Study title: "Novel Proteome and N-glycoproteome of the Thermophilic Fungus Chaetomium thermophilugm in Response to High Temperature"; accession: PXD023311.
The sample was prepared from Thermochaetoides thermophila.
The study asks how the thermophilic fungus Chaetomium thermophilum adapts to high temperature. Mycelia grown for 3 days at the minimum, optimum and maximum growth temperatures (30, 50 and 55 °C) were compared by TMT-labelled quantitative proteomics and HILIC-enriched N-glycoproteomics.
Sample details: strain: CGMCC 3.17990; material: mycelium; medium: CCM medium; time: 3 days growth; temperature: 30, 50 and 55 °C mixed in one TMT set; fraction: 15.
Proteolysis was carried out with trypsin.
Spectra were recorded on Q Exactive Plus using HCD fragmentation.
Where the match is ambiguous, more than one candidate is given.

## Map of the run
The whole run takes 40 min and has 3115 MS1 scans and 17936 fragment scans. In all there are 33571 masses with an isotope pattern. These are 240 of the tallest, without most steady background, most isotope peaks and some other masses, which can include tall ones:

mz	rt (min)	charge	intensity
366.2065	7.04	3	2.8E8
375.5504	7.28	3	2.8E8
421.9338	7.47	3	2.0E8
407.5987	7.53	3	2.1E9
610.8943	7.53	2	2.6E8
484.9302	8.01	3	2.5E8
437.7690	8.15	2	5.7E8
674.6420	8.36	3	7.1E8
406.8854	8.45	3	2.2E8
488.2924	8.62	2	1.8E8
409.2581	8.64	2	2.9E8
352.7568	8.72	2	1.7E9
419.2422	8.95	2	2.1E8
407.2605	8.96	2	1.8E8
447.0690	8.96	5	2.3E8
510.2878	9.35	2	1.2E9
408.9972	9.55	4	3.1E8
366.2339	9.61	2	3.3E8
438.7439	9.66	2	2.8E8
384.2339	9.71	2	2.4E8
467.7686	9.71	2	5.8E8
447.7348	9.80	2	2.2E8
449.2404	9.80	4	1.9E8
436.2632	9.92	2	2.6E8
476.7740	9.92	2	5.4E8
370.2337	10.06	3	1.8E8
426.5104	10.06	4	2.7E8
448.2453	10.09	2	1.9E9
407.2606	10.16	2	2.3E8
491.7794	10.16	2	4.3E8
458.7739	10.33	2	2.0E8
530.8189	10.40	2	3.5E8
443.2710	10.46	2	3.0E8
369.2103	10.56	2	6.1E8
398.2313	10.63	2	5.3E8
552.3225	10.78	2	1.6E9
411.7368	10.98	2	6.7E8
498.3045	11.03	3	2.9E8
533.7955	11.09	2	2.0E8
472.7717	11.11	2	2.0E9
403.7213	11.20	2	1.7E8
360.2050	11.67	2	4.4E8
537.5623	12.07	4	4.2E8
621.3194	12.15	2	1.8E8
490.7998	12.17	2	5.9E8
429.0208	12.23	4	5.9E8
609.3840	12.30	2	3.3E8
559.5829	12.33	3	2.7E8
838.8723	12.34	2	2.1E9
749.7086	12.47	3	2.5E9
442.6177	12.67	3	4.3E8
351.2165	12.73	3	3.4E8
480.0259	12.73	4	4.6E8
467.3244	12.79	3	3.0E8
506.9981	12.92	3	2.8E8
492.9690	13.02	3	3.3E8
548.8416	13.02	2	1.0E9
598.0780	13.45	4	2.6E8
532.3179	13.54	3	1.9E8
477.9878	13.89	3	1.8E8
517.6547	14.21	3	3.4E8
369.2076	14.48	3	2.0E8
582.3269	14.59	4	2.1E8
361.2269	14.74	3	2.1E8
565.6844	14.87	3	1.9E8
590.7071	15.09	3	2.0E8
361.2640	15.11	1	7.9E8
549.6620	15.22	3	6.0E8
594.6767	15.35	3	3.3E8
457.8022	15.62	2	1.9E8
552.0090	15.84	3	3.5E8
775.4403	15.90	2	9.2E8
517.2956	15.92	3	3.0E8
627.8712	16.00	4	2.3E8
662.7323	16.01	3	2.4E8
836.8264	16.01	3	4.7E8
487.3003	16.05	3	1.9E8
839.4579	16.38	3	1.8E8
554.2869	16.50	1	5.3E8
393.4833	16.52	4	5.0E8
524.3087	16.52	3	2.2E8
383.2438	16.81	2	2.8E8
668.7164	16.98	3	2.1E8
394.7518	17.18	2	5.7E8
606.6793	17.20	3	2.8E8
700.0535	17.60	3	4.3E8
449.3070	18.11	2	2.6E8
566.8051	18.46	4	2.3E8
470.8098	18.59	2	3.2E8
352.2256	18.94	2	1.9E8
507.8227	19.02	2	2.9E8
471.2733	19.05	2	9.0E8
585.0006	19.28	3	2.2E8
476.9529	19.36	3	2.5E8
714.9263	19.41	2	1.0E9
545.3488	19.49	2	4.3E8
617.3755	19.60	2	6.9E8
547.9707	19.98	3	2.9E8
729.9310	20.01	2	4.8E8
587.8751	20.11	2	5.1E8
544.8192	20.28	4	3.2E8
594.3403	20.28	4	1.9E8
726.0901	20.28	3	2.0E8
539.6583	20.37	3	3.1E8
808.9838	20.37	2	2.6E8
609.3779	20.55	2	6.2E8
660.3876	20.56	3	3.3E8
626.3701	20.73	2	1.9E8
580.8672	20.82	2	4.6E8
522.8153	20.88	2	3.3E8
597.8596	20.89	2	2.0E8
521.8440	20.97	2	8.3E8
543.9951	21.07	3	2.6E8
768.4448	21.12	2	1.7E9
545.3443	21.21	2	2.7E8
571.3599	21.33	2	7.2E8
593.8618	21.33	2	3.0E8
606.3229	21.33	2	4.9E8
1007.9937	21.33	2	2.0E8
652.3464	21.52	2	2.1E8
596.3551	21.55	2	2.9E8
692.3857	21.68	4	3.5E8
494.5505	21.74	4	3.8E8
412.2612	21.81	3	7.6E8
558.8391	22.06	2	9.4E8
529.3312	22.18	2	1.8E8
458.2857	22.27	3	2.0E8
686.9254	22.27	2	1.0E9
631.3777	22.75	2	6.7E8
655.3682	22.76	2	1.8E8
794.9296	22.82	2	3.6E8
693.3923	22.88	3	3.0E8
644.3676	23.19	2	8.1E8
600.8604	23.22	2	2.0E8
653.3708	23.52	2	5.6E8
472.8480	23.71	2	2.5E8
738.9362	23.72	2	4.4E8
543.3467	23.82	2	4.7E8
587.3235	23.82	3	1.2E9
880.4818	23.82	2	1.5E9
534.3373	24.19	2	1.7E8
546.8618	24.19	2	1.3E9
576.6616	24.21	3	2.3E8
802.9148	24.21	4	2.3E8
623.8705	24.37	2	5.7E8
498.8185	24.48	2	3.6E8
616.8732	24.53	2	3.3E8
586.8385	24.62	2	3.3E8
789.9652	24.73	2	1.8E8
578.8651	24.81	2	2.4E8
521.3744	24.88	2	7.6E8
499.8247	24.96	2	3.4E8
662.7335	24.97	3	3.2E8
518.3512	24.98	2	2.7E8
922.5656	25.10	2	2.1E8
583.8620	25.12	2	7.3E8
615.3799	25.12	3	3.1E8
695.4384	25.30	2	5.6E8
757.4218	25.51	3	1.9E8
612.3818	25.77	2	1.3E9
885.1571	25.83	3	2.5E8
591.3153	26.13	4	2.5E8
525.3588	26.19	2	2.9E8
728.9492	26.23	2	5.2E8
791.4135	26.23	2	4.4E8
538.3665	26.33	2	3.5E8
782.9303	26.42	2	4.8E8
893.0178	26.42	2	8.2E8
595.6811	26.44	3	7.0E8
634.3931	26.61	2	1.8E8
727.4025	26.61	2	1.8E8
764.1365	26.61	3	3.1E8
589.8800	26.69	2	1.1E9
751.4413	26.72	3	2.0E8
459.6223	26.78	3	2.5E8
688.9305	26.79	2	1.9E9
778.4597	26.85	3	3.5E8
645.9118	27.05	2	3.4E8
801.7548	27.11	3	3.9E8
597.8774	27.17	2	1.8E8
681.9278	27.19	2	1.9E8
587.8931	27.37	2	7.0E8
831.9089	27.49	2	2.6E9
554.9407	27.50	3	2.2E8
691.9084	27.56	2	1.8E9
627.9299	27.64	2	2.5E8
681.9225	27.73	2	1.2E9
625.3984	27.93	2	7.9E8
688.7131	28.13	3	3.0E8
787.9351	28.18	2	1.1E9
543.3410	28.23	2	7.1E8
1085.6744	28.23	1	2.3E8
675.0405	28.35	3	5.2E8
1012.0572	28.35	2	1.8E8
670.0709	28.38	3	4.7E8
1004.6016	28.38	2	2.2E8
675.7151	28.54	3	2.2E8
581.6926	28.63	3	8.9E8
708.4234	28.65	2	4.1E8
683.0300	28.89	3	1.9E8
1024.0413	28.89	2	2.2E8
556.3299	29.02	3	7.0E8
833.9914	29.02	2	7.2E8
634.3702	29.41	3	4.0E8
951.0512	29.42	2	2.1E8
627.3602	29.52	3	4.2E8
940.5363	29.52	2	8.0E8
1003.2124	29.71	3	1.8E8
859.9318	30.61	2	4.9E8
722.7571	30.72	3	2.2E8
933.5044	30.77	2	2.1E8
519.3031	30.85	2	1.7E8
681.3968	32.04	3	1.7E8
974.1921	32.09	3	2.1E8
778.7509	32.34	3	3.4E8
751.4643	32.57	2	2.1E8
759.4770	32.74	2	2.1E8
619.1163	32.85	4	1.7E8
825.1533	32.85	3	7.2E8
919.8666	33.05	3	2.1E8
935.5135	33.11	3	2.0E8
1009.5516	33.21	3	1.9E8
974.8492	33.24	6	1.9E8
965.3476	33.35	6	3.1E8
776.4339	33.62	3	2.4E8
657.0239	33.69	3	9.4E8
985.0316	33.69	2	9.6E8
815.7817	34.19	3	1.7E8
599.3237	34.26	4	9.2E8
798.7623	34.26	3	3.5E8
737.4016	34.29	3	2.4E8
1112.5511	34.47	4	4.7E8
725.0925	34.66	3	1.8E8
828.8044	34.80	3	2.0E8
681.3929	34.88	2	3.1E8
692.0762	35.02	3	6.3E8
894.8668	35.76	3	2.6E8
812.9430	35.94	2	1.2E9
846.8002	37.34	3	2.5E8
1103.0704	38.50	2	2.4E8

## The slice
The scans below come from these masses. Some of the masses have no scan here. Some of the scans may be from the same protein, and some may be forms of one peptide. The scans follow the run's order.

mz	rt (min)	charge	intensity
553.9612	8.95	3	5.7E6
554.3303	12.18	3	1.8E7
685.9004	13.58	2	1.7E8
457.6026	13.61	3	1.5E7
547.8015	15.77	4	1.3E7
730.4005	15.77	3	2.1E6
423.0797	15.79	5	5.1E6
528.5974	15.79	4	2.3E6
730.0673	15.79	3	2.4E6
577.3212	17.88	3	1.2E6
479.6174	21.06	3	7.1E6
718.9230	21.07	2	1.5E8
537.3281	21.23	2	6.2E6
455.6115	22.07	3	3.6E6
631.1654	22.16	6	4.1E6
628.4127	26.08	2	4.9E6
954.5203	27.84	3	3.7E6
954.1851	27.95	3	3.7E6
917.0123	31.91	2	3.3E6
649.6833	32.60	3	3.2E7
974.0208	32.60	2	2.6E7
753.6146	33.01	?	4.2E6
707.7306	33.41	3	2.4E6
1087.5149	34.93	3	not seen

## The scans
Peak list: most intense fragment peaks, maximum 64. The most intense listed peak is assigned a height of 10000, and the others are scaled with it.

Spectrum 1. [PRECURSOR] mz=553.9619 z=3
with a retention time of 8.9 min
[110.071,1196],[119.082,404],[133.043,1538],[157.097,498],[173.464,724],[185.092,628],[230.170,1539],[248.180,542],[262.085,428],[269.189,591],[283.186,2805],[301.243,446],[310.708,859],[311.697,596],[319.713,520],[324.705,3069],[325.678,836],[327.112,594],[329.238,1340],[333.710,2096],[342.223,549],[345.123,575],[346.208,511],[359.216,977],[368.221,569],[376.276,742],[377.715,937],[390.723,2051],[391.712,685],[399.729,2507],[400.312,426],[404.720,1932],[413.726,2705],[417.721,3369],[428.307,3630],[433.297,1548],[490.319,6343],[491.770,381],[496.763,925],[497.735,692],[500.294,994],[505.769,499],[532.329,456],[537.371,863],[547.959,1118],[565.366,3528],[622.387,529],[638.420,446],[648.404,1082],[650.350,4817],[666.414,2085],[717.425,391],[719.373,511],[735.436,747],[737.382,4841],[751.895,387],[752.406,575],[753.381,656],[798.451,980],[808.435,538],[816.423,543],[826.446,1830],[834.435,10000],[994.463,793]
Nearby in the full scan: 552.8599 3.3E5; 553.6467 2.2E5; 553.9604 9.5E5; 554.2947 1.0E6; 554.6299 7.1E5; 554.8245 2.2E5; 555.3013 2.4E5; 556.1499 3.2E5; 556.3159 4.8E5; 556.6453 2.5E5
Peak labels: 376.276 y1 +K(+229.16), 433.297 y2 +G, 490.319 y3 +G, 650.350 y4 +C(+57.02), 325.678 y4^2+, 737.382 y5 +S, 834.435 y6 +P, 417.721 y6^2+, 994.463 y7 +C(+57.02), 497.735 y7^2+, 329.238 b1 +(+229.16)-V, 428.307 b2 +V, 565.366 b3 +H, 283.186 b3^2+, 666.414 b4 +T, 333.710 b4^2+, 826.446 b5 +C(+57.02), 413.726 b5^2+, 505.769 b7^2+ +PS, 719.373 y5-H2O, 816.423 y6-H2O, 648.404 b4-H2O, 324.705 b4-H2O^2+, 808.435 b5-H2O, 404.720 b5-H2O^2+, 496.763 b7-H2O^2+, 301.243 a1, 400.312 a2, 537.371 a3, 638.420 a4, 798.451 a5, 547.959 precursor-H2O^3+, 157.097 PS-CO internal, 185.092 PS internal, 262.085 TC(+57.02) internal, 327.112 C(+57.02)PS-H2O internal, 345.123 C(+57.02)PS internal, 110.071 imm(H), 133.043 imm(C(cam)), 230.170 cleaved tag
Peptide candidates:
  (+229.16)-VVHTC(+57.02)PSC(+57.02)GGK(+229.16) - 0.99
From: Uncharacterized protein (CTHT_0063730, G0SEH1, Chaetomium thermophilum)

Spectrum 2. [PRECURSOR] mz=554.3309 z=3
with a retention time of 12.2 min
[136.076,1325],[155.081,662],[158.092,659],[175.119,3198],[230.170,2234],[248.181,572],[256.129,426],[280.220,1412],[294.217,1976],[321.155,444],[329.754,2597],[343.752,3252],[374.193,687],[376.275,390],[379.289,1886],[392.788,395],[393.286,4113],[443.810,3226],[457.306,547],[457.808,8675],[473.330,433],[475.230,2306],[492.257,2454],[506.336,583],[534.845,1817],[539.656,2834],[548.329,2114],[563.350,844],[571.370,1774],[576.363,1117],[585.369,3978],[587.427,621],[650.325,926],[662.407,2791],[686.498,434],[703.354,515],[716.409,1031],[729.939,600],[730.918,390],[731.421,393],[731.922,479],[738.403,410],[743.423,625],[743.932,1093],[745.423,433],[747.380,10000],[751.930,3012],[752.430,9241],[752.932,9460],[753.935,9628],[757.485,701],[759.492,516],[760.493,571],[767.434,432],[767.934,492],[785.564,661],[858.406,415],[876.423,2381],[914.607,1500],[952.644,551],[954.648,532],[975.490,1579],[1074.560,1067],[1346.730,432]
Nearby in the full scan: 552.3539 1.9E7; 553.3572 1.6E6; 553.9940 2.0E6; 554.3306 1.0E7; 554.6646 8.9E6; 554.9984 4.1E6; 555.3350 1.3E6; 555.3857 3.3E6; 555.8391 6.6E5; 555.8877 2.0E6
Peak labels: 175.119 y1 +R, 492.257 y4 +PGY, 650.325 y6 +GT, 747.380 y7 +P, 374.193 y7^2+, 876.423 y8 +E, 975.490 y9 +V, 1074.560 y10 +V, 587.427 b1 +(+229.16)-K(+229.16), 294.217 b1^2+, 686.498 b2 +V, 343.752 b2^2+, 785.564 b3 +V, 393.286 b3^2+, 914.607 b4 +E, 457.808 b4^2+, 506.336 b5^2+ +P, 534.845 b6^2+ +G, 585.369 b7^2+ +T, 662.407 b9^2+ +PG, 743.932 b10^2+ +Y, 158.092 y1-NH3, 321.155 y2-NH3, 475.230 y4-NH3, 858.406 y8-H2O, 576.363 b7-H2O^2+, 548.329 precursor-H2O^3+, 155.081 PG internal, 256.129 PGT internal, 136.076 imm(Y), 230.170 cleaved tag
Peptide candidates:
  (+229.16)-K(+229.16)VVEPGTPGYR - 0.99
From: Dephospho-CoA kinase-like protein (CTHT_0024520, G0S5E5, Chaetomium thermophilum)

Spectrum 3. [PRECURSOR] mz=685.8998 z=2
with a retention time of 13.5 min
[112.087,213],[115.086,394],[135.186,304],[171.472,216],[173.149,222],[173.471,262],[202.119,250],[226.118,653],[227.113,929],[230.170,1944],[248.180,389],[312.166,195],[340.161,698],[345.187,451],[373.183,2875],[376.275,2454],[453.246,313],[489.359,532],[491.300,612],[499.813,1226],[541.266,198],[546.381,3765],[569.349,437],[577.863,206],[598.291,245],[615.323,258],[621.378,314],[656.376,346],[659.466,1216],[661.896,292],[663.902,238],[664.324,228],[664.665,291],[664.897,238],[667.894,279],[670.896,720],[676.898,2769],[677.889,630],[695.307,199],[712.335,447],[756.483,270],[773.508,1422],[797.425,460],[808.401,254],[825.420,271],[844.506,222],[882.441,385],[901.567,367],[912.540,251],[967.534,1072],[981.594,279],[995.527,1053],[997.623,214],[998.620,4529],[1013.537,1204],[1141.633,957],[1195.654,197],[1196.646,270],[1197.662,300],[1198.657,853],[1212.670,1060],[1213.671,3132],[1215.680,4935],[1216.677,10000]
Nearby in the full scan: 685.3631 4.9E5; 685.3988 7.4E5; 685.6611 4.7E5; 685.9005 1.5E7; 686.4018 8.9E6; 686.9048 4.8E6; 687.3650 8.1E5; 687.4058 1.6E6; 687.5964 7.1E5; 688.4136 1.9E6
Peak labels: 376.275 y1 +K(+229.16), 489.359 y2 +I, 546.381 y3 +G, 659.466 y4 +I, 773.508 y5 +N, 901.567 y6 +Q, 998.620 y7 +P, 499.813 y7^2+, 577.863 y8^2+ +R, 621.378 y9^2+ +S, 373.183 b3 +(+42.01)-SSR, 598.291 b5 +PQ, 712.335 b6 +N, 825.420 b7 +I, 882.441 b8 +G, 995.527 b9 +I, 756.483 y5-NH3, 981.594 y7-NH3, 491.300 y7-NH3^2+, 569.349 y8-NH3^2+, 695.307 b6-NH3, 808.401 b7-NH3, 345.187 a3, 797.425 a7, 967.534 a9, 676.898 precursor-H2O^2+, 226.118 PQ internal, 340.161 PQN internal, 453.246 PQNI internal, 112.087 imm(R-NH3), 230.170 cleaved tag
Peptide candidates:
  (+42.01)-SSRPQNIGIK(+229.16) - 0.99
From: Hydroxymethylglutaryl-CoA synthase (CTHT_0043740, G0S8X1, Chaetomium thermophilum)

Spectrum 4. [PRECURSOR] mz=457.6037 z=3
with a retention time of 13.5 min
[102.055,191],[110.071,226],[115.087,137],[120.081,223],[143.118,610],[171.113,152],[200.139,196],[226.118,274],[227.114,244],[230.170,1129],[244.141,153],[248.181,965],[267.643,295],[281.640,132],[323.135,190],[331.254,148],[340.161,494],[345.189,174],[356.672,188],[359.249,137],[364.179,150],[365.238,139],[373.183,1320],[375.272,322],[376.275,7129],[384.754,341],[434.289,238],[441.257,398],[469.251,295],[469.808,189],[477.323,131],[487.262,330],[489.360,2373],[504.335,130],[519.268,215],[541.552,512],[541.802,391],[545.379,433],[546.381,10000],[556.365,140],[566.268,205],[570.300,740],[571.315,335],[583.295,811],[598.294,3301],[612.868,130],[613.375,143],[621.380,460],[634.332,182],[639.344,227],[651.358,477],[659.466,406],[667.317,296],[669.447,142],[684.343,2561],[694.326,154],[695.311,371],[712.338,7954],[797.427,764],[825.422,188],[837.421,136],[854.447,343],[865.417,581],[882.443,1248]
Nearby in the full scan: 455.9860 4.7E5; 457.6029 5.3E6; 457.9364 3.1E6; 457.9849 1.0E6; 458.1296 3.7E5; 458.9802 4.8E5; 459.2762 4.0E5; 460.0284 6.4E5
The same neutral mass as scan 3, in a different charge state and at about the same time. Shared peaks include scan 3's b6, b7, b8, y1, y2, y3, y4 and y9^2+.
Peak labels: 376.275 y1 +K(+229.16), 489.360 y2 +I, 546.381 y3 +G, 659.466 y4 +I, 621.380 y9^2+, 373.183 b3 +(+42.01)-SSR, 598.294 b5 +PQ, 712.338 b6 +N, 356.672 b6^2+, 825.422 b7 +I, 882.443 b8 +G, 359.249 y1-NH3, 612.868 y9-NH3^2+, 694.326 b6-H2O, 695.311 b6-NH3, 865.417 b8-NH3, 102.055 a1, 345.189 a3, 570.300 a5, 684.343 a6, 797.427 a7, 854.447 a8, 143.118 IG-CO internal, 171.113 IG internal, 226.118 PQ internal, 244.141 SR internal, 340.161 PQN internal, 469.251 SRPQ internal, 230.170 cleaved tag, 613.375 y9-NH3^2+ 13C
Peptide candidates:
  (+42.01)-SSRPQNIGIK(+229.16) - 0.99
From: Hydroxymethylglutaryl-CoA synthase (CTHT_0043740, G0S8X1, Chaetomium thermophilum)

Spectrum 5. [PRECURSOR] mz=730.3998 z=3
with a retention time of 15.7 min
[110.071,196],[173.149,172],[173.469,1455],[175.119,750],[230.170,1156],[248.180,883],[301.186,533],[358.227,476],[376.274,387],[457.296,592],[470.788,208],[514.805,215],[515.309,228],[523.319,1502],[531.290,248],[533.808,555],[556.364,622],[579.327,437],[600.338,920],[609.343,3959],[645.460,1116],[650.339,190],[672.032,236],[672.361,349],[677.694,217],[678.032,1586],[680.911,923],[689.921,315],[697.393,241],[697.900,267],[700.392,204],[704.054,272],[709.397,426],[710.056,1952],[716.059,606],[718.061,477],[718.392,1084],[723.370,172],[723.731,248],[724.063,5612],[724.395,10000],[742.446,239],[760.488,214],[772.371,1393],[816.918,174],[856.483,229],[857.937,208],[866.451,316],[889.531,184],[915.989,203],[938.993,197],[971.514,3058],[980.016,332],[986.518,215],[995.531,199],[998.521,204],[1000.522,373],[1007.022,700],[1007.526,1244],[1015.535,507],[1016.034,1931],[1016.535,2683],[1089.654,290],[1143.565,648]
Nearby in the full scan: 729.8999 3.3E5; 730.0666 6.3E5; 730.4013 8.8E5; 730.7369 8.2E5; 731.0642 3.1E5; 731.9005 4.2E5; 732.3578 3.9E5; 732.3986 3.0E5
Peak labels: 175.119 y1 +R, 645.460 y3 +LK(+229.16), 760.488 y4 +D, 889.531 y5 +E, 523.319 y6^2+ +R, 609.343 y8^2+ +GD, 816.918 y11^2+ +WND, 866.451 y12^2+ +V, 915.989 y13^2+ +V, 358.227 b2 +(+229.16)-GA, 457.296 b3 +V, 556.364 b4 +V, 742.446 b5 +W, 856.483 b6 +N, 971.514 b7 +D, 1143.565 b9 +GD, 650.339 b10^2+ +R, 772.371 b12^2+ +ED, 514.805 y6-NH3^2+, 600.338 y8-H2O^2+, 857.937 y12-NH3^2+, 724.063 precursor-H2O^3+, 724.395 precursor-NH3^3+, 230.170 cleaved tag, 515.309 y6-NH3^2+ 13C
Peptide candidates:
  (+229.16)-GAVVWNDGDREDLK(+229.16)R as its M+1 isotope - 0.99
From: Dephospho-CoA kinase-like protein (CTHT_0024520, G0S5E5, Chaetomium thermophilum)

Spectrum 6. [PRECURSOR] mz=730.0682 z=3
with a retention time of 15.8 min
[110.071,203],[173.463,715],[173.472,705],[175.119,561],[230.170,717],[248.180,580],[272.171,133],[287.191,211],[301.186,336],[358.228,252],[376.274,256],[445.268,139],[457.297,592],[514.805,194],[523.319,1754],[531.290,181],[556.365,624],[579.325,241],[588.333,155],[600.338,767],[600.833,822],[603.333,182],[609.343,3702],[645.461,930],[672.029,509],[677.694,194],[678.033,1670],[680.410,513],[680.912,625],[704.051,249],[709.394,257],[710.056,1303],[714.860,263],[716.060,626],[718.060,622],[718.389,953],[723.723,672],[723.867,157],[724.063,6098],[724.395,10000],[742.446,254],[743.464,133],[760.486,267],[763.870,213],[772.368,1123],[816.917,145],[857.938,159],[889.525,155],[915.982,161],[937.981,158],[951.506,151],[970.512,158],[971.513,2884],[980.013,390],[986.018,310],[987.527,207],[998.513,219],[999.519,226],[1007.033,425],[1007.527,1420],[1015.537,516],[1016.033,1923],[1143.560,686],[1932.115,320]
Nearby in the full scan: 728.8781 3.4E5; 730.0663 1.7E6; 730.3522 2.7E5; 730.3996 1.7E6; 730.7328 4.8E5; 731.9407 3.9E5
Peak labels: 175.119 y1 +R, 645.461 y3 +LK(+229.16), 760.486 y4 +D, 889.525 y5 +E, 445.268 y5^2+, 523.319 y6^2+ +R, 609.343 y8^2+ +GD, 816.917 y11^2+ +WND, 915.982 y13^2+ +VV, 951.506 y14^2+ +A, 287.191 b1 +(+229.16)-G, 358.228 b2 +A, 457.297 b3 +V, 556.365 b4 +V, 742.446 b5 +W, 971.513 b7 +ND, 1143.560 b9 +GD, 714.860 b11^2+ +RE, 772.368 b12^2+ +D, 743.464 y4-NH3, 514.805 y6-NH3^2+, 600.338 y8-H2O^2+, 600.833 y8-NH3^2+, 857.938 y12-NH3^2+, 724.063 precursor-H2O^3+, 724.395 precursor-NH3^3+, 230.170 cleaved tag
Peptide candidates:
  (+229.16)-GAVVWNDGDREDLK(+229.16)R - 0.99
From: Dephospho-CoA kinase-like protein (CTHT_0024520, G0S5E5, Chaetomium thermophilum)

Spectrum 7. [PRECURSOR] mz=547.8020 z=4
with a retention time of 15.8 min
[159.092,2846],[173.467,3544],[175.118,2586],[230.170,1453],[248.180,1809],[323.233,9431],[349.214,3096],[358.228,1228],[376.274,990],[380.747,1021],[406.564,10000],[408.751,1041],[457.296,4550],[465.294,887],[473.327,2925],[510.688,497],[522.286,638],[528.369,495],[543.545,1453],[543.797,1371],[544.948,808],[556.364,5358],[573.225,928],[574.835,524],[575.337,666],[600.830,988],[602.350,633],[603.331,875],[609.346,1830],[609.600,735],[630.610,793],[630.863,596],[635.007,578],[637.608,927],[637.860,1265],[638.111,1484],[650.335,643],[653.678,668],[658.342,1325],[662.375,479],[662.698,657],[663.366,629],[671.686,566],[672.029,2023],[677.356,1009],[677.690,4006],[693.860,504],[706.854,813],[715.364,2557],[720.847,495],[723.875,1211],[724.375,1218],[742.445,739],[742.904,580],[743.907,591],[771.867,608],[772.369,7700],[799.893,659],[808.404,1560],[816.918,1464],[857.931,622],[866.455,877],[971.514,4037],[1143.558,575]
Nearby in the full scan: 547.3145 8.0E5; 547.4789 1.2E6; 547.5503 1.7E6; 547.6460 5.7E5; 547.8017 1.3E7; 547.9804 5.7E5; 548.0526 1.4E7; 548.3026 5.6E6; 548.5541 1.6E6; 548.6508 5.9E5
The same neutral mass as scan 6, at another charge and at about the same time. The peaks in common include that scan's b4, b5, b7, b9, b12^2+, y1, y8^2+ and y11^2+.
Peak labels: 175.118 y1 +R, 323.233 y3^2+ +LK(+229.16), 380.747 y4^2+ +D, 349.214 y6^3+ +RE, 609.346 y8^2+ +GD, 406.564 y8^3+, 723.875 y10^2+ +ND, 816.918 y11^2+ +W, 544.948 y11^3+, 866.455 y12^2+ +V, 358.228 b2 +(+229.16)-GA, 457.296 b3 +V, 556.364 b4 +V, 742.445 b5 +W, 971.514 b7 +ND, 1143.558 b9 +GD, 650.335 b10^2+ +R, 772.369 b12^2+ +ED, 672.029 b14^3+ +LK(+229.16), 600.830 y8-NH3^2+, 658.342 y9-NH3^2+, 715.364 y10-NH3^2+, 808.404 y11-NH3^2+, 857.931 y12-NH3^2+, 528.369 a4, 543.545 precursor-NH3^4+, 159.092 imm(W), 230.170 cleaved tag, 543.797 precursor-NH3^4+ 13C, 724.375 y10^2+ 13C
Peptide candidates:
  (+229.16)-GAVVWNDGDREDLK(+229.16)R - 0.99
From: Dephospho-CoA kinase-like protein (CTHT_0024520, G0S5E5, Chaetomium thermophilum)

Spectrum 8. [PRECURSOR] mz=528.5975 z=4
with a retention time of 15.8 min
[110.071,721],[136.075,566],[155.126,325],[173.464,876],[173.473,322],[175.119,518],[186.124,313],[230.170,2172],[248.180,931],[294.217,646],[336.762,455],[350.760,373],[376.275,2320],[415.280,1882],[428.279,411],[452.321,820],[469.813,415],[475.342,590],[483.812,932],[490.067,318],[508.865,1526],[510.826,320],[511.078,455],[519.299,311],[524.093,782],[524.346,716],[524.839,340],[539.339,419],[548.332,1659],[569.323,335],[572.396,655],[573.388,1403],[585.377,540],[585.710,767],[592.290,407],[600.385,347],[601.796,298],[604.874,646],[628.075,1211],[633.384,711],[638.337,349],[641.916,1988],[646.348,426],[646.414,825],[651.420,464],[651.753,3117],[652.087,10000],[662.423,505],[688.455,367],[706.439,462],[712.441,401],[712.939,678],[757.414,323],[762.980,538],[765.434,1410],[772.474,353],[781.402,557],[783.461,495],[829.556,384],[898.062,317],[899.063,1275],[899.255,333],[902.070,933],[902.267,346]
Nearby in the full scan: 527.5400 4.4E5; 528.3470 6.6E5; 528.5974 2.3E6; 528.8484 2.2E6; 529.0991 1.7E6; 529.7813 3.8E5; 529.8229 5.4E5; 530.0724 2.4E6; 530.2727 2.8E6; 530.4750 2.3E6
Peak labels: 376.275 y1 +K(+229.16), 452.321 y4^2+ +GIK(+229.16), 508.865 y5^2+ +L, 573.388 y6^2+ +E, 641.916 y7^2+ +H, 428.279 y7^3+, 706.439 y8^2+ +E, 762.980 y9^2+ +L, 294.217 b1^2+ +(+229.16)-K(+229.16), 350.760 b2^2+ +L, 829.556 b3 +E, 415.280 b3^2+, 483.812 b4^2+ +H, 548.332 b5^2+ +E, 604.874 b6^2+ +L, 633.384 b7^2+ +G, 524.093 precursor-H2O^4+, 524.346 precursor-NH3^4+, 110.071 imm(H), 230.170 cleaved tag
Peptide candidates:
  (+229.16)-K(+229.16)LEHELGIK(+229.16)K(+229.16) - 0.99
From: isopentenyl-diphosphate Delta-isomerase (CTHT_0033420, G0S5S2, Chaetomium thermophilum)

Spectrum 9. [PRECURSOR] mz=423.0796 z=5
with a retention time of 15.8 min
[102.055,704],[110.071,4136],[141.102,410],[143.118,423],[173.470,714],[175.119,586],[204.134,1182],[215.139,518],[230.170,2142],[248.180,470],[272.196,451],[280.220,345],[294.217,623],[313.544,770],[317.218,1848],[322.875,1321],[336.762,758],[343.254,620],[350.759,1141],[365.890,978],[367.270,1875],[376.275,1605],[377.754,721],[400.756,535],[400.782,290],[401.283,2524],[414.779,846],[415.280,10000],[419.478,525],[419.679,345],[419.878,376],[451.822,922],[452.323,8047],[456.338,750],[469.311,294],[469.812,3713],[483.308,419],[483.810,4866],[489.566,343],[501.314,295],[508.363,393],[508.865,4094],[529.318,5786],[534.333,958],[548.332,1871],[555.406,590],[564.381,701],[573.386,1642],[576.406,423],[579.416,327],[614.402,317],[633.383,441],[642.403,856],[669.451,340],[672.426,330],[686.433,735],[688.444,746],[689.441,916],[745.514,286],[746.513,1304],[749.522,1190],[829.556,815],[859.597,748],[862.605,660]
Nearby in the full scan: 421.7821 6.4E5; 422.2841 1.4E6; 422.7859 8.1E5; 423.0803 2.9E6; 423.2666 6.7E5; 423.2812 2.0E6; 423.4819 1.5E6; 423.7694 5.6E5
The same neutral mass as scan 8, at another charge and at about the same time. Recurring here: that scan's b3^2+, b4^2+, b5^2+, b7^2+, y1, y4^2+, y5^2+ and y6^2+.
Peak labels: 376.275 y1 +K(+229.16), 367.270 y2^2+ +K(+229.16), 452.323 y4^2+ +GI, 508.865 y5^2+ +L, 573.386 y6^2+ +E, 294.217 b1^2+ +(+229.16)-K(+229.16), 350.759 b2^2+ +L, 829.556 b3 +E, 415.280 b3^2+, 483.810 b4^2+ +H, 322.875 b4^3+, 548.332 b5^2+ +E, 365.890 b5^3+, 633.383 b7^2+ +LG, 564.381 y6-H2O^2+, 419.478 precursor-H2O^5+, 419.679 precursor-NH3^5+, 102.055 imm(E), 110.071 imm(H), 230.170 cleaved tag, 419.878 precursor-NH3^5+ 13C
Peptide candidates:
  (+229.16)-K(+229.16)LEHELGIK(+229.16)K(+229.16) - 0.99
From: isopentenyl-diphosphate Delta-isomerase (CTHT_0033420, G0S5S2, Chaetomium thermophilum)

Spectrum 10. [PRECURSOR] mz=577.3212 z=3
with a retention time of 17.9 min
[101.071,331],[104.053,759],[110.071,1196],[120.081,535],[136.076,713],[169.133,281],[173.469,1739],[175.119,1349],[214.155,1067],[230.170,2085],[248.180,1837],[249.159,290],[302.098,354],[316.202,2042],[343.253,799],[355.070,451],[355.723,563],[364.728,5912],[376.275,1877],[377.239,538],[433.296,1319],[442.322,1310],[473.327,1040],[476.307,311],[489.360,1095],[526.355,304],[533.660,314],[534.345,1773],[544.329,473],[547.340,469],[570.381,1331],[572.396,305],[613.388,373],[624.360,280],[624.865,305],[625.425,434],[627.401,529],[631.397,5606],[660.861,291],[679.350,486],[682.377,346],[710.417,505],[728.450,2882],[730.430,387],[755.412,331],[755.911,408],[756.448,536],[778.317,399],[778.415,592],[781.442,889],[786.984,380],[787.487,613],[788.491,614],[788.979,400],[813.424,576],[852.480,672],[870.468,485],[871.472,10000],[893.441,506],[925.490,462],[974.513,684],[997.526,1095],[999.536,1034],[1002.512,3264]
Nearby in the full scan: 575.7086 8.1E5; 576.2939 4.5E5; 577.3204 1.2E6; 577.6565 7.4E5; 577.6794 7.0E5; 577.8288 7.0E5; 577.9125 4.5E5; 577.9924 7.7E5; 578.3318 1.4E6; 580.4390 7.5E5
Peak labels: 376.275 y1 +K(+229.16), 433.296 y2 +G, 534.345 y3 +T, 631.397 y4 +P, 316.202 y4^2+, 728.450 y5 +P, 364.728 y5^2+, 974.513 y7 +DM, 343.253 b1 +(+229.16)-I, 442.322 b2 +V, 570.381 b3 +Q, 627.401 b4 +G, 756.448 b5 +E, 871.472 b6 +D, 1002.512 b7 +M, 613.388 y4-H2O, 355.723 y5-H2O^2+, 302.098 GED internal, 101.071 imm(Q), 104.053 imm(M), 230.170 cleaved tag
Peptide candidates:
  (+229.16)-IVQGEDMPPTGK(+229.16) - 0.99
From: ATP-dependent RNA helicase DED1 (CTHT_0065070, G0SG53, Chaetomium thermophilum)
Likely also present: (+229.16)-FVYAAAQR (2+), giving 175.119 y1, 476.307 b2, 679.350 y6, 778.415 y7, 781.442 b5, 852.480 b6

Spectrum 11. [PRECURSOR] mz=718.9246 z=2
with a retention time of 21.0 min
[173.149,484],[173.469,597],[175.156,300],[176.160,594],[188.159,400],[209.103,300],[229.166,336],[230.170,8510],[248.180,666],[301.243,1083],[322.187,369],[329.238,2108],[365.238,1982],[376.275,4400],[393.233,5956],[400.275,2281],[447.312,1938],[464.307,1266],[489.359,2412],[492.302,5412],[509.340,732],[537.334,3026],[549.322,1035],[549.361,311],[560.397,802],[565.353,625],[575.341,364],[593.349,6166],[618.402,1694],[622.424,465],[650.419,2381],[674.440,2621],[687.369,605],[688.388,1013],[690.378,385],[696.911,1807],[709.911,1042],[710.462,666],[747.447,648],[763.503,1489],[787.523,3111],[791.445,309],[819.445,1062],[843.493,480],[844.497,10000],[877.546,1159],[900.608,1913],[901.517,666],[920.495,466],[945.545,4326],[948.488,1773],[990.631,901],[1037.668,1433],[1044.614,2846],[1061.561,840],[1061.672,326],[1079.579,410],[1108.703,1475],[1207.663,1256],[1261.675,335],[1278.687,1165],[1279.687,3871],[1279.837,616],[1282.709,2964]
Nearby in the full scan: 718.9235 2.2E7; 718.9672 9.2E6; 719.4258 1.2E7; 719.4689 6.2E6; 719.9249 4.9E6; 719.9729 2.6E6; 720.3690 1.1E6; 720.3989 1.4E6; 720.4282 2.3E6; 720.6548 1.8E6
Peak labels: 376.275 y1 +K(+229.16), 489.359 y2 +L, 618.402 y3 +E, 747.447 y4 +E, 844.497 y5 +P, 945.545 y6 +T, 1044.614 y7 +V, 393.233 b1 +(+229.16)-Y, 492.302 b2 +V, 593.349 b3 +T, 819.445 b5 +PE, 948.488 b6 +E, 575.341 b3-H2O, 365.238 a1, 464.307 a2, 565.353 a3, 791.445 a5, 920.495 a6, 709.911 precursor-H2O^2+, 230.170 cleaved tag
Peptide candidates:
  (+229.16)-YVTPEELK(+229.16) - 0.99
From: isopentenyl-diphosphate Delta-isomerase (CTHT_0033420, G0S5S2, Chaetomium thermophilum)
Likely also present: (+229.16)-VAHLINIAK(+229.16) (2+), giving 400.275 b2, 447.312 y2, 537.334 b3, 560.397 y3, 650.419 b4, 674.440 y4, 763.503 b5, 787.523 y5, 877.546 b6, 900.608 y6, 990.631 b7, 1037.668 y7, 1061.672 b8, 1108.703 y8

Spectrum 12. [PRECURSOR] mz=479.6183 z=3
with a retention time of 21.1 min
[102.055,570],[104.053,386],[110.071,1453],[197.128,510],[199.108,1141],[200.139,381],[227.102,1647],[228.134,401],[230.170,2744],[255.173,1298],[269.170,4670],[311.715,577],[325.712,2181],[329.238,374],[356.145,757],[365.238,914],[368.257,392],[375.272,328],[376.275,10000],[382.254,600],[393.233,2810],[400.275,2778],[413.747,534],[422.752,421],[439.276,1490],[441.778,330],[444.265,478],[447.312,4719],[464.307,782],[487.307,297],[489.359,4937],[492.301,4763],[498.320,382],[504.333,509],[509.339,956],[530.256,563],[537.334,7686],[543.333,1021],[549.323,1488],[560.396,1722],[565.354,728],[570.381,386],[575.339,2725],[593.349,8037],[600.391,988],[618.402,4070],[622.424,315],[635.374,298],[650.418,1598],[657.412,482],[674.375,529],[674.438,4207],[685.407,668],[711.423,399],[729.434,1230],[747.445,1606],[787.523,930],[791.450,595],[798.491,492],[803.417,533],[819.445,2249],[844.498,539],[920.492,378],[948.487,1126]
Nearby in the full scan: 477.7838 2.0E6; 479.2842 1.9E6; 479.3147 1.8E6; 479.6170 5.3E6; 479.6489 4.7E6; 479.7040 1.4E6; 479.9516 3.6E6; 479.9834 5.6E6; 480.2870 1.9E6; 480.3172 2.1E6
Same neutral mass as scan 11, in a different charge state and at about the same time. Shared peaks include that scan's b3, b5, b6, y1, y2, y3, y4 and y5.
Peak labels: 376.275 y1 +K(+229.16), 489.359 y2 +L, 618.402 y3 +E, 747.445 y4 +E, 844.498 y5 +P, 422.752 y5^2+, 393.233 b1 +(+229.16)-Y, 492.301 b2 +V, 593.349 b3 +T, 819.445 b5 +PE, 948.487 b6 +E, 600.391 y3-H2O, 729.434 y4-H2O, 413.747 y5-H2O^2+, 575.339 b3-H2O, 365.238 a1, 464.307 a2, 565.354 a3, 791.450 a5, 920.492 a6, 199.108 TP internal, 227.102 PE internal, 356.145 PEE internal, 102.055 imm(E), 230.170 cleaved tag
Peptide candidates:
  (+229.16)-YVTPEELK(+229.16) - 0.99
From: isopentenyl-diphosphate Delta-isomerase (CTHT_0033420, G0S5S2, Chaetomium thermophilum)
Likely also present: (+229.16)-VAHLINIAK(+229.16) (3+), giving 400.275 b2, 447.312 y2, 537.334 b3, 560.396 y3, 650.418 b4, 674.438 y4, 787.523 y5

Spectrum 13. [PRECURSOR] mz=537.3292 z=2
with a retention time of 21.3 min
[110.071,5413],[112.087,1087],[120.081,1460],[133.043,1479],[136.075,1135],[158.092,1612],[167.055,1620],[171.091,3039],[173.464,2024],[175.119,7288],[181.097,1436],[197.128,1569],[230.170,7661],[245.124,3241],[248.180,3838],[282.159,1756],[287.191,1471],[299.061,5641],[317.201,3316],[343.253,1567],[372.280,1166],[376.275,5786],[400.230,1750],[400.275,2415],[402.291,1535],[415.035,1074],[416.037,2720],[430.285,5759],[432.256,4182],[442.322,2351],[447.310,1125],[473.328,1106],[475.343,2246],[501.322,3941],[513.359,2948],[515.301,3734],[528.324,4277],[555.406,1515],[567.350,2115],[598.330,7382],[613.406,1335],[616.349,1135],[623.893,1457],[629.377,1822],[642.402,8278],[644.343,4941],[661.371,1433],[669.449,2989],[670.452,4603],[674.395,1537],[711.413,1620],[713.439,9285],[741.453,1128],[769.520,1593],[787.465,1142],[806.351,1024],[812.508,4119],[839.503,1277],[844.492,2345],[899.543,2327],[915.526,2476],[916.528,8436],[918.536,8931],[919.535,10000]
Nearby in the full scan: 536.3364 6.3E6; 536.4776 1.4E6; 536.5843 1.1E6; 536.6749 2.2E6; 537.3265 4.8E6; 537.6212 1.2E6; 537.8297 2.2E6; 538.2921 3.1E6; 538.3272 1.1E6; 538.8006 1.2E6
Peak labels: 175.119 y1 +R, 432.256 y4 +AVS, 787.465 y7 +LLE, 287.191 b1 +(+229.16)-G, 400.275 b2 +L, 513.359 b3 +L, 642.402 b4 +E, 713.439 b5 +A, 812.508 b6 +V, 899.543 b7 +S, 158.092 y1-NH3, 245.124 y2-NH3, 372.280 a2, 528.324 precursor-H2O^2+, 112.087 imm(R-NH3), 230.170 cleaved tag
Peptide candidates:
  (+229.16)-GLLEAVSR - 0.99
From: GPI ethanolamine phosphate transferase 3-like protein (CTHT_0023260, G0S4R5, Chaetomium thermophilum)

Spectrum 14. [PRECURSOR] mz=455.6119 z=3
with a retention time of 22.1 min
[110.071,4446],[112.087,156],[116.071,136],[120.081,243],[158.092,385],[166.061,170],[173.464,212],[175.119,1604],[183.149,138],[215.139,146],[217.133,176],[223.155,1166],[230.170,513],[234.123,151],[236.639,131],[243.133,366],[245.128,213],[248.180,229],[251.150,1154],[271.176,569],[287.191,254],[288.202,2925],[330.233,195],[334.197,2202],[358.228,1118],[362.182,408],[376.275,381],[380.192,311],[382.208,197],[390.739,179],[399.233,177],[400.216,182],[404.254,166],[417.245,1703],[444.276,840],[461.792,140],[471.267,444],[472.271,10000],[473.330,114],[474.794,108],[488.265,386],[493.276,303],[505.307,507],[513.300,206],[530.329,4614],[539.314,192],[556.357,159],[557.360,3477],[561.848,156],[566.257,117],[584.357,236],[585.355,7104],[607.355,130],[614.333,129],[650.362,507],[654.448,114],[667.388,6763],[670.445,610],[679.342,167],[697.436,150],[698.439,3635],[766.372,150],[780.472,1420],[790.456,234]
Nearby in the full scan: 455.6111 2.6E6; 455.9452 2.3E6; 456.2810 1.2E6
Peak labels: 175.119 y1 +R, 288.202 y2 +L, 417.245 y3 +E, 530.329 y4 +I, 667.388 y5 +H, 334.197 y5^2+, 780.472 y6 +L, 390.739 y6^2+, 287.191 b1 +(+229.16)-G, 358.228 b2 +A, 472.271 b3 +N, 585.355 b4 +I, 698.439 b5 +L, 474.794 b7^2+ +HI, 539.314 b8^2+ +E, 158.092 y1-NH3, 271.176 y2-NH3, 399.233 y3-H2O, 400.216 y3-NH3, 513.300 y4-NH3, 650.362 y5-NH3, 330.233 a2, 444.276 a3, 557.360 a4, 670.445 a5, 215.139 IE-CO internal, 223.155 LH-CO internal, 243.133 IE internal, 251.150 LH internal, 362.182 HIE-H2O internal, 380.192 HIE internal, 493.276 LHIE internal, 110.071 imm(H), 112.087 imm(R-NH3), 230.170 cleaved tag
Peptide candidates:
  (+229.16)-GANILHIELR - 0.99
From: Flavoprotein domain-containing protein (CTHT_0062460, G0SE52, Chaetomium thermophilum)

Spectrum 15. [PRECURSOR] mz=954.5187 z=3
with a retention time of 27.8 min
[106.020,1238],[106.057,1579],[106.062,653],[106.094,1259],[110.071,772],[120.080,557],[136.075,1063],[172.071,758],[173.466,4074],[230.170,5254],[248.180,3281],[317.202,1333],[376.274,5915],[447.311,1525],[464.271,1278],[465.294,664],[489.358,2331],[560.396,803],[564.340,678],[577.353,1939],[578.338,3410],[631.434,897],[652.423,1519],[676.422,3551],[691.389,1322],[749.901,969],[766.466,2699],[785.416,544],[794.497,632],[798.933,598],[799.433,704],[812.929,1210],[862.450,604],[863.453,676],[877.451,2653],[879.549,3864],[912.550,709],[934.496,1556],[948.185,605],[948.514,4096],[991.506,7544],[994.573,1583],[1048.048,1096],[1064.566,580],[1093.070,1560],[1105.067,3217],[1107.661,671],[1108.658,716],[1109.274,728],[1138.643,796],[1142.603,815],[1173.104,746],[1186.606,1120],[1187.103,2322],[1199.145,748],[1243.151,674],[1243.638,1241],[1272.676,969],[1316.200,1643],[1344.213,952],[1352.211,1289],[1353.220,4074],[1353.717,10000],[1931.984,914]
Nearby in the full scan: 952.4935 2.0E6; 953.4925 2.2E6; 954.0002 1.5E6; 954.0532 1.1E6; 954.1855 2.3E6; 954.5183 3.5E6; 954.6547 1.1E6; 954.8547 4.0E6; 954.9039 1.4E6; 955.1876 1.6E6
Peak labels: 376.274 y1 +K(+229.16), 489.358 y2 +I, 652.423 y3 +Y, 766.466 y4 +N, 879.549 y5 +I, 994.573 y6 +D, 1107.661 y7 +L, 1931.984 y14, 1093.070 y16^2+ +PR, 1142.603 y17^2+ +V, 1199.145 y18^2+ +I, 1272.676 y19^2+ +F, 317.202 b1 +(+229.16)-S, 464.271 b2 +F, 577.353 b3 +I, 676.422 b4 +V, 465.294 b6^2+ +PR, 578.338 b8^2+ +PE, 691.389 b10^2+ +PE, 812.929 b12^2+ +NE, 877.451 b13^2+ +E, 991.506 b15^2+ +LD, 1048.048 b16^2+ +I, 1105.067 b17^2+ +N, 1186.606 b18^2+ +Y, 1243.151 b19^2+ +I, 912.550 b6-NH3, 1138.643 b8-NH3, 948.185 precursor-H2O^3+, 948.514 precursor-NH3^3+, 120.080 imm(F), 136.075 imm(Y), 230.170 cleaved tag, 1108.658 y7 13C, 1187.103 b18^2+ 13C
Peptide candidates:
  (+229.16)-SFIVPRPEPENEELDINYIK(+229.16) as its M+1 isotope - 0.99
From: Putative amino acid transporter protein (CTHT_0061430, G0SFB2, Chaetomium thermophilum)

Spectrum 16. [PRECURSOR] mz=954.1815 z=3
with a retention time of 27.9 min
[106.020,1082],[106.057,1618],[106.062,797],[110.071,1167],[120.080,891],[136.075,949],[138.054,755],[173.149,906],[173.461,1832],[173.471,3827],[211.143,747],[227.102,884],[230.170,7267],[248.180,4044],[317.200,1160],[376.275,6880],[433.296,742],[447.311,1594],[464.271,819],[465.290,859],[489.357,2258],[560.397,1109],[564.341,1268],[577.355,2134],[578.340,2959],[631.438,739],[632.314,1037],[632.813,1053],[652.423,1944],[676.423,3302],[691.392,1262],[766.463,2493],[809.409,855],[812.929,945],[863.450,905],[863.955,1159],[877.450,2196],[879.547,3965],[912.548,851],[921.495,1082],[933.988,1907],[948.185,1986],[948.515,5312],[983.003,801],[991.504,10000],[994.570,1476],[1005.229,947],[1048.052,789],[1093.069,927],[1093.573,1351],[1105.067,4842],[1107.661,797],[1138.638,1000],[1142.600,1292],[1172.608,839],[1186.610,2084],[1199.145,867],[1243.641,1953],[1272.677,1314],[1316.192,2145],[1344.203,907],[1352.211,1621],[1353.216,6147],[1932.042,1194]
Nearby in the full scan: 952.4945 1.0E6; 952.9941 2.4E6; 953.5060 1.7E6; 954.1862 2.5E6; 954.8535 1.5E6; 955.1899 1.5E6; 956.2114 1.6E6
Peak labels: 376.275 y1 +K(+229.16), 489.357 y2 +I, 652.423 y3 +Y, 766.463 y4 +N, 879.547 y5 +I, 994.570 y6 +D, 1107.661 y7 +L, 1093.069 y16^2+, 1142.600 y17^2+ +V, 1199.145 y18^2+ +I, 1272.677 y19^2+ +F, 317.200 b1 +(+229.16)-S, 464.271 b2 +F, 577.355 b3 +I, 676.423 b4 +V, 465.290 b6^2+ +PR, 578.340 b8^2+ +PE, 691.392 b10^2+ +PE, 812.929 b12^2+ +NE, 877.450 b13^2+ +E, 933.988 b14^2+ +L, 991.504 b15^2+ +D, 1048.052 b16^2+ +I, 1105.067 b17^2+ +N, 1186.610 b18^2+ +Y, 912.548 b6-NH3, 1138.638 b8-NH3, 983.003 b15-NH3^2+, 948.185 precursor-H2O^3+, 948.515 precursor-NH3^3+, 227.102 PE internal, 120.080 imm(F), 136.075 imm(Y), 230.170 cleaved tag, 1093.573 y16^2+ 13C
Peptide candidates:
  (+229.16)-SFIVPRPEPENEELDINYIK(+229.16) - 0.90
From: Putative amino acid transporter protein (CTHT_0061430, G0SFB2, Chaetomium thermophilum)

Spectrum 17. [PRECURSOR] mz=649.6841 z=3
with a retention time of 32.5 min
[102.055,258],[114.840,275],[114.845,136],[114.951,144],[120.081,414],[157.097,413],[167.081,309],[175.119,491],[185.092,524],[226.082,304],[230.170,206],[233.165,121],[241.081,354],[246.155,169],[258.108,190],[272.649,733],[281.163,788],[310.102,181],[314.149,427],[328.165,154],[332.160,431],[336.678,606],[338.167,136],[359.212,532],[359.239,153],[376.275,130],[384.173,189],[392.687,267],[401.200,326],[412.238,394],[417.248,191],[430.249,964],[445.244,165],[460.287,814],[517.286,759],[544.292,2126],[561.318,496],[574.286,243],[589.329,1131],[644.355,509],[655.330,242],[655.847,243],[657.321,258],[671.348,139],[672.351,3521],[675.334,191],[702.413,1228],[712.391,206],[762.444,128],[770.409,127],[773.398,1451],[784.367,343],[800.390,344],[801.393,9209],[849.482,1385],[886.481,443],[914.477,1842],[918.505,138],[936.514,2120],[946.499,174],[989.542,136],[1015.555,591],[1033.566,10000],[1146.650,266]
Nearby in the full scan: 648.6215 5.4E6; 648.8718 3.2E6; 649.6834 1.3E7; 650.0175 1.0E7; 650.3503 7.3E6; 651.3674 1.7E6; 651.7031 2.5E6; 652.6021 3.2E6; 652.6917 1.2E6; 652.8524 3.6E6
Peak labels: 175.119 y1 +R, 246.155 y2 +A, 359.239 y3 +I, 460.287 y4 +T, 589.329 y5 +E, 702.413 y6 +L, 849.482 y7 +F, 936.514 y8 +S, 1033.566 y9 +P, 517.286 y9^2+, 1146.650 y10 +I, 359.212 b1 +(+229.16)-E, 430.249 b2 +A, 544.292 b3 +N, 672.351 b4 +Q, 801.393 b5 +E, 914.477 b6 +I, 918.505 y8-H2O, 1015.555 y9-H2O, 412.238 b2-H2O, 655.330 b4-NH3, 784.367 b5-NH3, 644.355 a4, 773.398 a5, 886.481 a6, 157.097 PS-CO internal, 167.081 PS-H2O internal, 185.092 PS internal, 258.108 QE internal, 314.149 PSF-H2O internal, 332.160 PSF internal, 445.244 IPSF internal, 574.286 PSFLE internal, 675.334 PSFLET internal, 102.055 imm(E), 120.081 imm(F), 230.170 cleaved tag
Peptide candidates:
  (+229.16)-EANQEIPSFLETIAR - 0.99
From: ATP-dependent RNA helicase DED1 (CTHT_0065070, G0SG53, Chaetomium thermophilum)

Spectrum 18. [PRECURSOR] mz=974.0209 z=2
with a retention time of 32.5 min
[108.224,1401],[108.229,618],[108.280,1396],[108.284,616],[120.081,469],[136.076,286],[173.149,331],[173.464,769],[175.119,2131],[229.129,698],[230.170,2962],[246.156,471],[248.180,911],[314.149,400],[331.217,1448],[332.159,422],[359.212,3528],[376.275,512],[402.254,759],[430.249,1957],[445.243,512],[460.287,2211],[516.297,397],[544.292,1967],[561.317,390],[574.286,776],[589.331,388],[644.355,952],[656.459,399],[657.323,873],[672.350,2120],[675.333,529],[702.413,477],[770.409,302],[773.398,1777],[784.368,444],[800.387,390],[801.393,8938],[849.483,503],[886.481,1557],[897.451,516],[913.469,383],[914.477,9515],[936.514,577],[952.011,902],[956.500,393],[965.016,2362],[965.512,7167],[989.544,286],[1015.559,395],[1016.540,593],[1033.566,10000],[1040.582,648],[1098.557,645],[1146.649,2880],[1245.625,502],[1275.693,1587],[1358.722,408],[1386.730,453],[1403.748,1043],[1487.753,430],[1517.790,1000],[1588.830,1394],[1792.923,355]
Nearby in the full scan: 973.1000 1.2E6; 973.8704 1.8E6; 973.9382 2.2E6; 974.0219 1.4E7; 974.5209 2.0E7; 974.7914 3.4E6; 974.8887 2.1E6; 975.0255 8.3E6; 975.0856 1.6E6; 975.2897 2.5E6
Same neutral mass as scan 17, at another charge and at about the same time. Recurring here: that scan's y2, y4, y5, y6, y7, y8, y9 and y10.
Peak labels: 175.119 y1 +R, 246.156 y2 +A, 460.287 y4 +TI, 589.331 y5 +E, 702.413 y6 +L, 849.483 y7 +F, 936.514 y8 +S, 1033.566 y9 +P, 1146.649 y10 +I, 1275.693 y11 +E, 1403.748 y12 +Q, 1517.790 y13 +N, 359.212 b1 +(+229.16)-E, 430.249 b2 +A, 544.292 b3 +N, 672.350 b4 +Q, 801.393 b5 +E, 914.477 b6 +I, 1098.557 b8 +PS, 1245.625 b9 +F, 1358.722 b10 +L, 1487.753 b11 +E, 229.129 y2-NH3, 1015.559 y9-H2O, 1016.540 y9-NH3, 1386.730 y12-NH3, 784.368 b5-NH3, 897.451 b6-NH3, 331.217 a1, 402.254 a2, 516.297 a3, 644.355 a4, 773.398 a5, 886.481 a6, 965.016 precursor-H2O^2+, 965.512 precursor-NH3^2+, 314.149 PSF-H2O internal, 332.159 PSF internal, 445.243 IPSF internal, 574.286 PSFLE internal, 675.333 PSFLET internal, 120.081 imm(F), 230.170 cleaved tag
Peptide candidates:
  (+229.16)-EANQEIPSFLETIAR - 0.99
From: ATP-dependent RNA helicase DED1 (CTHT_0065070, G0SG53, Chaetomium thermophilum)

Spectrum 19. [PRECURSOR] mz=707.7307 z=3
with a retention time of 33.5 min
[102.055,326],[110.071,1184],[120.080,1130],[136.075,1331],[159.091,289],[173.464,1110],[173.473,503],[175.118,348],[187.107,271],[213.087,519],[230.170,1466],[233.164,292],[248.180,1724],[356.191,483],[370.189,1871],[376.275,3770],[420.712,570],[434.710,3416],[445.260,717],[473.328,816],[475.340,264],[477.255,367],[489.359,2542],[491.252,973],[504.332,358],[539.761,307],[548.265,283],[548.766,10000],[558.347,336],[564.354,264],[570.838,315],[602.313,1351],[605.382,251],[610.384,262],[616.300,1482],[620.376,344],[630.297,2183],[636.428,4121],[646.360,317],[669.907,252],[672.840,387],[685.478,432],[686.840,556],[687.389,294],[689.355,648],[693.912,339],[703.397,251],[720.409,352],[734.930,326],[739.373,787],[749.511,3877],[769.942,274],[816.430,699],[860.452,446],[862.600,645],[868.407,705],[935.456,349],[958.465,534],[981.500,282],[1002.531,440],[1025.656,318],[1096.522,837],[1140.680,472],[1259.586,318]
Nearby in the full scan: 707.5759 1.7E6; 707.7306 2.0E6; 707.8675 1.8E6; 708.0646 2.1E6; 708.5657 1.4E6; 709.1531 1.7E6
Peak labels: 376.275 y1 +K(+229.16), 489.359 y2 +I, 636.428 y3 +F, 749.511 y4 +L, 862.600 y5 +I, 1025.656 y6 +Y, 1140.680 y7 +D, 602.313 b3 +(+229.16)-WGE, 739.373 b4 +H, 370.189 b4^2+, 868.407 b5 +E, 434.710 b5^2+, 981.500 b6 +I, 491.252 b6^2+, 1096.522 b7 +D, 548.766 b7^2+, 1259.586 b8 +Y, 630.297 b8^2+, 686.840 b9^2+ +I, 539.761 b7-H2O^2+, 102.055 imm(E), 110.071 imm(H), 120.080 imm(F), 136.075 imm(Y), 159.091 imm(W), 230.170 cleaved tag
Peptide candidates:
  (+229.16)-WGEHEIDYILFIK(+229.16) - 0.99
From: isopentenyl-diphosphate Delta-isomerase (CTHT_0033420, G0S5S2, Chaetomium thermophilum)

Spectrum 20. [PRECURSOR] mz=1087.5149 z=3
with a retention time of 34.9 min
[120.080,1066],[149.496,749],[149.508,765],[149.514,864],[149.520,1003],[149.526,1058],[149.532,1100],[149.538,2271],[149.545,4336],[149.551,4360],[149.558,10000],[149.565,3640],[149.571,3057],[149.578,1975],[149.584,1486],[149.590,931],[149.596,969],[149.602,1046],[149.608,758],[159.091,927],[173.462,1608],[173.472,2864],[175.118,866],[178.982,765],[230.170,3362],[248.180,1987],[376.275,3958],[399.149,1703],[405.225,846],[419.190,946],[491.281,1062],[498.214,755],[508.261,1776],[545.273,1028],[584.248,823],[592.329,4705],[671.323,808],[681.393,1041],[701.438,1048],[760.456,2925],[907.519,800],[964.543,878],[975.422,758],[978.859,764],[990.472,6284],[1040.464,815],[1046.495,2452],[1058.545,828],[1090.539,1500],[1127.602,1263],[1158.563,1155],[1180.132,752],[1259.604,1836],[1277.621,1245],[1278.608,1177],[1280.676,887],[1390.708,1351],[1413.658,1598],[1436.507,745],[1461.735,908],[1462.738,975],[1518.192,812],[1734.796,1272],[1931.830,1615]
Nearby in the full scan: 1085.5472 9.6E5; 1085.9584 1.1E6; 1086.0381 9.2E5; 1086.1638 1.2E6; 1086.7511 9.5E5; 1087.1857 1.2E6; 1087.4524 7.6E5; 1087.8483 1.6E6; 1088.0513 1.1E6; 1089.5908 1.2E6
Peak labels: 175.118 y1 +R, 584.248 y4 +DM(+15.99)F, 975.422 y7 +YID, 491.281 b2 +(+229.16)-NF, 592.329 b3 +T, 990.472 b7, 1277.621 b10 +VST, 1390.708 b11 +I, 1461.735 b12 +A, 405.225 y3-CH4SO, 1040.464 y8-CH4SO, 1734.796 y14-CH4SO, 1158.563 b9-H2O, 1259.604 b10-H2O, 399.149 PEGD internal, 419.190 PGTY internal, 120.080 imm(F), 230.170 cleaved tag, 1462.738 b12 13C
Peptide candidates:
  (+229.16)-NFTPEGDVSTIAPGTYYLEYIDDM(+15.99)FR as its M+1 isotope - 0.90
From: Hydroxymethylglutaryl-CoA synthase (CTHT_0043740, G0S8X1, Chaetomium thermophilum)

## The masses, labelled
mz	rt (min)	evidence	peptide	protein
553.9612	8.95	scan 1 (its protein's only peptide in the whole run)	(+229.16)-VVHTC(+57.02)PSC(+57.02)GGK(+229.16)	Uncharacterized protein (G0SEH1) (rests on one peptide)
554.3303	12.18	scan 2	(+229.16)-K(+229.16)VVEPGTPGYR	Dephospho-CoA kinase-like protein (G0S5E5)
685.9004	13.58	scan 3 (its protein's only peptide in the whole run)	(+42.01)-SSRPQNIGIK(+229.16)	Hydroxymethylglutaryl-CoA synthase (G0S8X1) (rests on one peptide)
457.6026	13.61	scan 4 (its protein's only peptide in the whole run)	(+42.01)-SSRPQNIGIK(+229.16)	Hydroxymethylglutaryl-CoA synthase (G0S8X1) (rests on one peptide)
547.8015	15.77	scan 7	(+229.16)-GAVVWNDGDREDLK(+229.16)R	Dephospho-CoA kinase-like protein (G0S5E5)
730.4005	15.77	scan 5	(+229.16)-GAVVWNDGDREDLK(+229.16)R as its M+1 isotope	Dephospho-CoA kinase-like protein (G0S5E5)
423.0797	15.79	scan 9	(+229.16)-K(+229.16)LEHELGIK(+229.16)K(+229.16)	isopentenyl-diphosphate Delta-isomerase (G0S5S2)
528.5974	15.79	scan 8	(+229.16)-K(+229.16)LEHELGIK(+229.16)K(+229.16)	isopentenyl-diphosphate Delta-isomerase (G0S5S2)
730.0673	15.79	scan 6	(+229.16)-GAVVWNDGDREDLK(+229.16)R	Dephospho-CoA kinase-like protein (G0S5E5)
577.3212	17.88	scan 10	(+229.16)-IVQGEDMPPTGK(+229.16)	ATP-dependent RNA helicase DED1 (G0SG53)
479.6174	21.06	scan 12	(+229.16)-YVTPEELK(+229.16)	isopentenyl-diphosphate Delta-isomerase (G0S5S2)
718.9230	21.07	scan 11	(+229.16)-YVTPEELK(+229.16)	isopentenyl-diphosphate Delta-isomerase (G0S5S2)
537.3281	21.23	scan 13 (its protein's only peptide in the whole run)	(+229.16)-GLLEAVSR	GPI ethanolamine phosphate transferase 3-like protein (G0S4R5) (rests on one peptide)
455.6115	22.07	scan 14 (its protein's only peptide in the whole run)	(+229.16)-GANILHIELR	Flavoprotein domain-containing protein (G0SE52) (rests on one peptide)
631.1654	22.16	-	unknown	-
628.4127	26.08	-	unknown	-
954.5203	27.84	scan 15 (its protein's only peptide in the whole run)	(+229.16)-SFIVPRPEPENEELDINYIK(+229.16) as its M+1 isotope	Putative amino acid transporter protein (G0SFB2) (rests on one peptide)
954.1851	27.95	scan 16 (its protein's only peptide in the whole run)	(+229.16)-SFIVPRPEPENEELDINYIK(+229.16)	Putative amino acid transporter protein (G0SFB2) (rests on one peptide)
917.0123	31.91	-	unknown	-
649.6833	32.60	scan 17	(+229.16)-EANQEIPSFLETIAR	ATP-dependent RNA helicase DED1 (G0SG53)
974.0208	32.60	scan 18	(+229.16)-EANQEIPSFLETIAR	ATP-dependent RNA helicase DED1 (G0SG53)
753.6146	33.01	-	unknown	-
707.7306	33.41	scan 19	(+229.16)-WGEHEIDYILFIK(+229.16)	isopentenyl-diphosphate Delta-isomerase (G0S5S2)
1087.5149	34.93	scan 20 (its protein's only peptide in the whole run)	(+229.16)-NFTPEGDVSTIAPGTYYLEYIDDM(+15.99)FR as its M+1 isotope	Hydroxymethylglutaryl-CoA synthase (G0S8X1) (rests on one peptide)

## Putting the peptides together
- Scans 2, 5, 6 and 7: 2 peptides of Dephospho-CoA kinase-like protein (CTHT_0024520, G0S5E5, Chaetomium thermophilum). These scans cover residues 39-49 and 203-217 of its 276 residues.
- Scans 3, 4 and 20: 2 peptides of Hydroxymethylglutaryl-CoA synthase (CTHT_0043740, G0S8X1, Chaetomium thermophilum). These scans cover residues 2-11 and 451-476 of its 483 residues.
- Scans 8, 9, 11, 12 and 19: 3 peptides of isopentenyl-diphosphate Delta-isomerase (CTHT_0033420, G0S5S2, Chaetomium thermophilum). These scans cover residues 139-148, 172-184 and 201-208 of its 253 residues.
- Scans 10, 17 and 18: 2 peptides of ATP-dependent RNA helicase DED1 (CTHT_0065070, G0SG53, Chaetomium thermophilum). These scans cover residues 361-372 and 558-572 of its 658 residues.